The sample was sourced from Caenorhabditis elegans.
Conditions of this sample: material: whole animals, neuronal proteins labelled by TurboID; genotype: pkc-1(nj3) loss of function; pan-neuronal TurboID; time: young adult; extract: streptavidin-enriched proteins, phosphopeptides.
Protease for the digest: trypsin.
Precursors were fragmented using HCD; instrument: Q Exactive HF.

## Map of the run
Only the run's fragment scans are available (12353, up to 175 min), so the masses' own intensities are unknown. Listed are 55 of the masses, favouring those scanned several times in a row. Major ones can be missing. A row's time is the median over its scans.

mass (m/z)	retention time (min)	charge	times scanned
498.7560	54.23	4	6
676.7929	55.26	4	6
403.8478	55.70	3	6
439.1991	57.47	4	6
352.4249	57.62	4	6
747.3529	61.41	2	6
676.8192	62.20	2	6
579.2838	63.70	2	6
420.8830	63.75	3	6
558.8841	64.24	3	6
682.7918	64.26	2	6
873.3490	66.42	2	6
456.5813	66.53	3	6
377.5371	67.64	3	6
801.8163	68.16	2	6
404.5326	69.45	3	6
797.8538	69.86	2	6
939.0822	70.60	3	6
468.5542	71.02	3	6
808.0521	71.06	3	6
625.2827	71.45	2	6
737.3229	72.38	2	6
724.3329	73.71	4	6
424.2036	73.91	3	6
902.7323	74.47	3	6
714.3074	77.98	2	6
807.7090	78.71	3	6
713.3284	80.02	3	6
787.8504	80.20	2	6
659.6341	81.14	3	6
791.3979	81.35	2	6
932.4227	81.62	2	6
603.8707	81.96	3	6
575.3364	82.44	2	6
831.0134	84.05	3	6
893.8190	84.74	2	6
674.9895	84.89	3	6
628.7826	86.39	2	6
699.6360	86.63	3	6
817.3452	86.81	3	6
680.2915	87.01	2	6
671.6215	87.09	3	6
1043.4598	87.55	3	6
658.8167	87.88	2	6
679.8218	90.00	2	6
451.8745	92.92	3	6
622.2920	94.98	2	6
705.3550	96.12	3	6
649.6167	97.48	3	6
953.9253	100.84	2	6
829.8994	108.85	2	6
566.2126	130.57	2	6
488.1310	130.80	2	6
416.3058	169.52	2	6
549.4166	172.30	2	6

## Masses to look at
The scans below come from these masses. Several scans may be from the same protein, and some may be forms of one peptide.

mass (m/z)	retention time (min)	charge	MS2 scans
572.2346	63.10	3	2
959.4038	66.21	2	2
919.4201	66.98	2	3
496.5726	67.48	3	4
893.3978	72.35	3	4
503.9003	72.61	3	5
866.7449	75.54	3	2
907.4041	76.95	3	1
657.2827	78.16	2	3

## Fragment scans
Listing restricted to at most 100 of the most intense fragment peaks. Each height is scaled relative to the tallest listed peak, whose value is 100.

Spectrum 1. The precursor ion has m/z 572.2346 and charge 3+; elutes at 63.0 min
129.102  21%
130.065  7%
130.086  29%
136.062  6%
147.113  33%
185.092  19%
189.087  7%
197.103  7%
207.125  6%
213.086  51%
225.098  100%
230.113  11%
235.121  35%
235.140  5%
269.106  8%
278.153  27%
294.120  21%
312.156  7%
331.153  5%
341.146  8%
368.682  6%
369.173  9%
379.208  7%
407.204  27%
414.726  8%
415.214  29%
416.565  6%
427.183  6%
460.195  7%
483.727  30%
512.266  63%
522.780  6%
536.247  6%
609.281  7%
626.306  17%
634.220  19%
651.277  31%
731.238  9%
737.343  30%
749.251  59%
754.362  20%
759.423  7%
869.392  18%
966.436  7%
Ion assignments: 129.102 (y(1)-H2O); 130.086 (y(1)-NH3); 147.113 (y(1)); 185.092 (int DP-CO); 197.103 (a(2)); 207.125 (int PH-CO); 213.086 (int DP); 225.098 (b(2)); 235.121 (int PH); 269.106 (int HM); 278.153 (y(2)); 294.120 (b(3)-H3PO4); 341.146 (int PDQ); 369.173 (y(6)-NH3++); 407.204 (b(4)-H3PO4); 415.214 (y(3)); 483.727 (y(8)++); 512.266 (y(4)); 536.247 (b(5)-H3PO4); 609.281 (y(5)-NH3); 626.306 (y(5)); 634.220 (b(5)); 651.277 (b(6)-H3PO4); 731.238 (b(6)-H2O); 737.343 (y(6)-NH3); 749.251 (b(6)); 754.362 (y(6)); 869.392 (y(7)); 966.436 (y(8))
Call: SHS(+79.97)LEDPDQNPHMK, 95%
Source protein: PH domain-containing protein (CELE_F22G12.5, A0A0K3AR51)

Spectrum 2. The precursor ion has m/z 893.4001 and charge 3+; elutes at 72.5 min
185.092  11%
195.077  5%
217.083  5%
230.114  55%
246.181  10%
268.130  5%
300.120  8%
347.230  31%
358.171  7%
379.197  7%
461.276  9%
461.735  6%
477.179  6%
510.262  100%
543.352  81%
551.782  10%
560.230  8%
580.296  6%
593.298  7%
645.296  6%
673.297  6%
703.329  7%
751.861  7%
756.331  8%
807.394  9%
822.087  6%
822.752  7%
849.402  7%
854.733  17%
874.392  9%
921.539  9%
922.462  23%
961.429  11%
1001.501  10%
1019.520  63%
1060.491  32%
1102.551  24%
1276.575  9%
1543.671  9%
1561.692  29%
Ion assignments: 217.083 (int SE); 230.114 (b(2)); 246.181 (y(2)); 347.230 (y(3)); 358.171 (b(3)); 461.276 (y(9)-H3PO4++); 461.735 (y(8)++); 477.179 (int TT(+79.97)PP); 510.262 (y(9)++); 543.352 (y(5)); 551.782 (y(10)-H3PO4++); 560.230 (b(5)); 673.297 (int PPTT(+79.97)PV); 807.394 (y(7)-H2O); 874.392 (b(8)); 921.539 (y(9)-H3PO4); 922.462 (y(8)); 961.429 (b(9)); 1001.501 (y(9)-H2O); 1019.520 (y(9)); 1060.491 (b(10)); 1102.551 (y(10)-H3PO4); 1276.575 (b(12)); 1561.692 (b(15)-H3PO4)
Call: TQQSDKDASVSETTT(+79.97)PPTT(+79.97)PVTVK, 70%; TQQSDKDASVSETTT(+79.97)PPT(+79.97)TPVTVK, 20%; TQQSDKDASVSET(+79.97)TTPPTT(+79.97)PVTVK, 5%
The peaks do not settle the modification site.
Source protein: GSKIP domain-containing protein (lelo-1, Q22757)

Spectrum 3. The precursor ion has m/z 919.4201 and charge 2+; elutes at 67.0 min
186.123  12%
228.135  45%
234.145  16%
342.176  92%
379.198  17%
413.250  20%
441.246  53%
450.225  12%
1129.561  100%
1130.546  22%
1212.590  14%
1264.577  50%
Ion assignments: 228.135 (b(2)); 234.145 (y(2)); 342.176 (b(3)); 413.250 (a(4)); 441.246 (b(4)); 450.225 (y(4)); 1129.561 (y(11)); 1212.590 (y(12)-H3PO4)
Call: LNNVST(+79.97)PSGSLHTSESK, 80%
Source protein: Casein kinase I gamma (csnk-1, Q8WQ99), if the peptide is right

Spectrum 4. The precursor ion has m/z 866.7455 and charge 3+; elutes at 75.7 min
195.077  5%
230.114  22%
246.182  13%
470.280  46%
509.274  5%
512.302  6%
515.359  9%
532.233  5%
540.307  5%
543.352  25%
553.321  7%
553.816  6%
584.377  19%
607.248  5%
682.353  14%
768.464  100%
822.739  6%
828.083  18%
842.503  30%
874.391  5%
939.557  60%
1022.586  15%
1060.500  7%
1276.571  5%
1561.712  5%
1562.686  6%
Ion assignments: 230.114 (b(2)); 246.182 (y(2)); 470.280 (y(9)++); 543.352 (y(5)); 842.503 (y(8)); 874.391 (b(8)); 939.557 (y(9)); 1022.586 (y(10)-H3PO4); 1060.500 (b(10)); 1276.571 (b(12)); 1561.712 (b(15)-H3PO4)
Call: TQQSDKDASVSETTT(+79.97)PPTTPVTVK, 65%; TQQSDKDASVSET(+79.97)TTPPTTPVTVK, 15%; TQQSDKDASVSETT(+79.97)TPPTTPVTVK, 5%
The peaks do not settle the modification site.
Source protein: GSKIP domain-containing protein (lelo-1, Q22757)

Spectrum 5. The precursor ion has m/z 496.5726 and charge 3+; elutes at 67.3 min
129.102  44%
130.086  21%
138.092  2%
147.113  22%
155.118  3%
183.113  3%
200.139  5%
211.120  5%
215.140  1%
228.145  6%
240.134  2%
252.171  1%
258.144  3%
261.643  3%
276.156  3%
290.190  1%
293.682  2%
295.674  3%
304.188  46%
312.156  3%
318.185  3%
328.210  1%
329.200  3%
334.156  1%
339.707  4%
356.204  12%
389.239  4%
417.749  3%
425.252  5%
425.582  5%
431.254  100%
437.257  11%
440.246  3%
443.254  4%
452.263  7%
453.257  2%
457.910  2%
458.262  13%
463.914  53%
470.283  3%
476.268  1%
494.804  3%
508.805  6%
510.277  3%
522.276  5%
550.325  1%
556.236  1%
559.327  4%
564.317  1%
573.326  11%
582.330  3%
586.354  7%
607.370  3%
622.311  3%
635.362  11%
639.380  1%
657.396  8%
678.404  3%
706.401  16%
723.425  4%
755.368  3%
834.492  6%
Ion assignments: 129.102 (y(1)-H2O); 130.086 (y(1)-NH3); 147.113 (y(1)); 200.139 (int AK); 211.120 (b(2)-NH3); 228.145 (b(2)); 258.144 (y(2)-H2O); 261.643 (b(5)-H3PO4++); 276.156 (y(2)); 293.682 (y(5)-H3PO4++); 318.185 (b(6)-H3PO4++); 328.210 (a(3)); 329.200 (y(6)-H3PO4++); 334.156 (y(5)-NH3++); 356.204 (b(3)); 389.239 (y(3)); 417.749 (b(8)-H3PO4++); 453.257 (b(4)); 458.262 (y(4)-H3PO4); 463.914 (precursor-H3PO4+++); 522.276 (b(5)-H3PO4); 556.236 (y(4)); 586.354 (y(5)-H3PO4); 622.311 (b(11)-H3PO4++); 635.362 (b(6)-H3PO4); 657.396 (y(6)-H3PO4); 706.401 (b(7)-H3PO4); 755.368 (y(6)); 834.492 (b(8)-H3PO4)
Call: ARQPS(+79.97)IAKS(+79.97)LEK, 99%
Source protein: Uncharacterized helicase C28H8.3 (C28H8.3, Q09475)

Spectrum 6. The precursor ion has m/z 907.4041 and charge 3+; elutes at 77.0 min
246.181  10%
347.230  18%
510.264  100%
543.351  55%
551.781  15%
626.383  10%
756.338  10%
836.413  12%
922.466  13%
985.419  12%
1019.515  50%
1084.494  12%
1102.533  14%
Ion assignments: 246.181 (y(2)); 347.230 (y(3)); 510.264 (y(9)++); 543.351 (y(5)); 551.781 (y(10)-H2O++); 626.383 (y(6)-H3PO4); 922.466 (y(8)); 985.419 (b(9)-H3PO4); 1019.515 (y(9)); 1084.494 (b(10)-H3PO4)
Call: (+42.01)-T(+79.97)QQSDKDASVSETTTPPTT(+79.97)PVTVK, 40%; (+42.01)-TQQS(+79.97)DKDASVSETTTPPTT(+79.97)PVTVK, 25%; (+42.01)-TQQSDKDAS(+79.97)VSETTTPPTT(+79.97)PVTVK, 10%; (+42.01)-TQQSDKDASVSETTT(+79.97)PPTT(+79.97)PVTVK, 5%
The peaks do not settle the modification site.
Source protein: GSKIP domain-containing protein (lelo-1, Q22757), if the peptide is right

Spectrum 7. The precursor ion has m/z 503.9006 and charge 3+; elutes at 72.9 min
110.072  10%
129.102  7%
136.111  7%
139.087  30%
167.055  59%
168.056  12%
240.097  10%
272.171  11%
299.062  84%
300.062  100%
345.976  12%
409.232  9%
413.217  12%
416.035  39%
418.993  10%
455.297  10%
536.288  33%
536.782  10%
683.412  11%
Ion assignments: 110.072 (imm. H); 272.171 (y(2)); 409.232 (y(3)); 536.288 (y(9)++)
Call: SSS(+79.97)PPSDLLHHPR, 50%; S(+79.97)SSPPSDLLHHPR, 20%; SS(+79.97)SPPSDLLHHPR, 20%
The peaks do not settle the modification site.
Source protein: PH domain-containing protein (CELE_F22G12.5, A0A0K3AR51)

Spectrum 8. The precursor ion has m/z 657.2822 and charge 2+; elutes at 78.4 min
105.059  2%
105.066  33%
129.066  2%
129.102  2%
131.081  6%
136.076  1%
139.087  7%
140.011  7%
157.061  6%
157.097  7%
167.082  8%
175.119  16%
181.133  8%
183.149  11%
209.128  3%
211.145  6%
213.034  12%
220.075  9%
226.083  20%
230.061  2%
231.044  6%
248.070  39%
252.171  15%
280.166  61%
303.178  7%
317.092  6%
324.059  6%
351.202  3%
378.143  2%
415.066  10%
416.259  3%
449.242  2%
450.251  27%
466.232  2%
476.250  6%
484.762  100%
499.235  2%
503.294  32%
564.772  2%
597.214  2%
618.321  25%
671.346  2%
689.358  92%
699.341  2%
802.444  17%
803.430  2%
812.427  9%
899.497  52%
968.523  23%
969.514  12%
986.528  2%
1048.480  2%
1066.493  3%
Ion assignments: 175.119 (y(1)); 183.149 (int PI-CO); 211.145 (int PI); 220.075 (a(2)); 230.061 (b(2)-H2O); 248.070 (b(2)); 303.178 (y(2)); 317.092 (b(3)-H3PO4); 378.143 (int S(+79.97)PI); 415.066 (b(3)); 416.259 (y(3)); 450.251 (y(8)++); 484.762 (y(9)-H3PO4++); 503.294 (y(4)); 564.772 (y(10)-H3PO4++); 618.321 (y(5)); 671.346 (y(6)-H2O); 689.358 (y(6)); 802.444 (y(7)); 899.497 (y(8)); 968.523 (y(9)-H3PO4); 1048.480 (y(9)-H2O); 1066.493 (y(9))
Call: SC(+57.02)S(+79.97)PIADSLQR, 99%
Source protein: PH domain-containing protein (CELE_F22G12.5, A0A0K3AR51)

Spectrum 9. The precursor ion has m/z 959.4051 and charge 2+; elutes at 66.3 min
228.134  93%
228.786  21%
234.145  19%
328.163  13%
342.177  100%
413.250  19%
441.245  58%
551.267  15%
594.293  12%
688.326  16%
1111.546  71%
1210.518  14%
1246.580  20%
Ion assignments: 228.134 (b(2)); 234.145 (y(2)); 328.163 (int NNV); 342.177 (b(3)); 413.250 (a(4)); 441.245 (b(4)); 551.267 (y(5)); 688.326 (y(6)); 1111.546 (y(11)-H3PO4)
Call: LNNVST(+79.97)PS(+79.97)GSLHTSESK, 35%; LNNVST(+79.97)PSGS(+79.97)LHTSESK, 30%; LNNVS(+79.97)TPS(+79.97)GSLHTSESK, 10%; LNNVS(+79.97)TPSGS(+79.97)LHTSESK, 10%
The peaks do not settle the modification site.
Source protein: Casein kinase I gamma (csnk-1, Q8WQ99)

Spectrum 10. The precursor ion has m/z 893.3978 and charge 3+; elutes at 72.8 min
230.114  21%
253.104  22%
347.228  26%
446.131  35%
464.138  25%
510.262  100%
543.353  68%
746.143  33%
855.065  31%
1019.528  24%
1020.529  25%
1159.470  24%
Ion assignments: 230.114 (b(2)); 347.228 (y(3)); 510.262 (y(9)++); 543.353 (y(5)); 1019.528 (y(9)); 1020.529 (y(9) iso1)
Call: TQQSDKDASVSETTT(+79.97)PPTT(+79.97)PVTVK, 10%; TQQSDKDAS(+79.97)VSETTTPPTT(+79.97)PVTVK, 10%; TQQS(+79.97)DKDASVSETTTPPTT(+79.97)PVTVK, 10%; TQQSDKDASVS(+79.97)ETTTPPTT(+79.97)PVTVK, 5%
The peaks do not settle the modification site.
Source protein: GSKIP domain-containing protein (lelo-1, Q22757), if the peptide is right

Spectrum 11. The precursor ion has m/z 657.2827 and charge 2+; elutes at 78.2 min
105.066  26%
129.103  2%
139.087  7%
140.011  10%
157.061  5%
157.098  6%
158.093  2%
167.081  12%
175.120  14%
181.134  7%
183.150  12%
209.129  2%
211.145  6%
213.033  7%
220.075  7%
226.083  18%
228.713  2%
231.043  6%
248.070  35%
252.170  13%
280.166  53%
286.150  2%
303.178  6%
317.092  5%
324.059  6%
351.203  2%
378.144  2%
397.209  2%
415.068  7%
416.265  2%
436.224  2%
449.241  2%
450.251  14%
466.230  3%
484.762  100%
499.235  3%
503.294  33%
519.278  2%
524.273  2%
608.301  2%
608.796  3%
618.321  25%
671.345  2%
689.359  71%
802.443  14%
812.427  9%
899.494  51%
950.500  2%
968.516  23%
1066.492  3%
The same precursor as scan 8 and at about the same time. Shared peaks include scan 8's y(3), y(4), y(5), y(6), y(7), y(8), y(8)++ and y(9).
Ion assignments: 158.093 (y(1)-NH3); 175.120 (y(1)); 183.150 (int PI-CO); 211.145 (int PI); 220.075 (a(2)); 248.070 (b(2)); 286.150 (y(2)-NH3); 303.178 (y(2)); 317.092 (b(3)-H3PO4); 378.144 (int S(+79.97)PI); 397.209 (int PIAD); 415.068 (b(3)); 416.265 (y(3)); 450.251 (y(8)++); 484.762 (y(9)-H3PO4++); 503.294 (y(4)); 618.321 (y(5)); 671.345 (y(6)-H2O); 689.359 (y(6)); 802.443 (y(7)); 899.494 (y(8)); 968.516 (y(9)-H3PO4); 1066.492 (y(9))
Call: SC(+57.02)S(+79.97)PIADSLQR, 99%
Source protein: PH domain-containing protein (CELE_F22G12.5, A0A0K3AR51)

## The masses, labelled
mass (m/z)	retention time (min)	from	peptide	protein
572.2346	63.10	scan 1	SHS(+79.97)LEDPDQNPHMK	PH domain-containing protein (A0A0K3AR51)
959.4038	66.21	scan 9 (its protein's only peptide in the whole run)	LNNVST(+79.97)PS(+79.97)GSLHTSESK (site uncertain)	csnk-1 (rests on one peptide)
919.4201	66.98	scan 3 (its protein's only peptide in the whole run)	LNNVST(+79.97)PSGSLHTSESK (uncertain)	csnk-1, if the peptide is right (rests on one peptide)
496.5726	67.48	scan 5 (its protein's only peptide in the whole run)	ARQPS(+79.97)IAKS(+79.97)LEK	C28H8.3 (rests on one peptide)
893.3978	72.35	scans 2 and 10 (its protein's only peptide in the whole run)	TQQSDKDASVSETTT(+79.97)PPTT(+79.97)PVTVK (site uncertain)	lelo-1 (rests on one peptide)
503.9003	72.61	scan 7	SSS(+79.97)PPSDLLHHPR (site uncertain)	PH domain-containing protein (A0A0K3AR51)
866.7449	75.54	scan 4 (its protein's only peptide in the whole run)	TQQSDKDASVSETTT(+79.97)PPTTPVTVK (site uncertain)	lelo-1 (rests on one peptide)
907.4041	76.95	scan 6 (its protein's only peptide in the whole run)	(+42.01)-T(+79.97)QQSDKDASVSETTTPPTT(+79.97)PVTVK (only a guess)	lelo-1, if the peptide is right (rests on one peptide)
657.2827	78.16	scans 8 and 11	SC(+57.02)S(+79.97)PIADSLQR	PH domain-containing protein (A0A0K3AR51)

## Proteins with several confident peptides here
- Scans 1, 7, 8 and 11: 3 peptides of PH domain-containing protein (CELE_F22G12.5, A0A0K3AR51). These scans cover residues 981-1018 of its 2338 residues.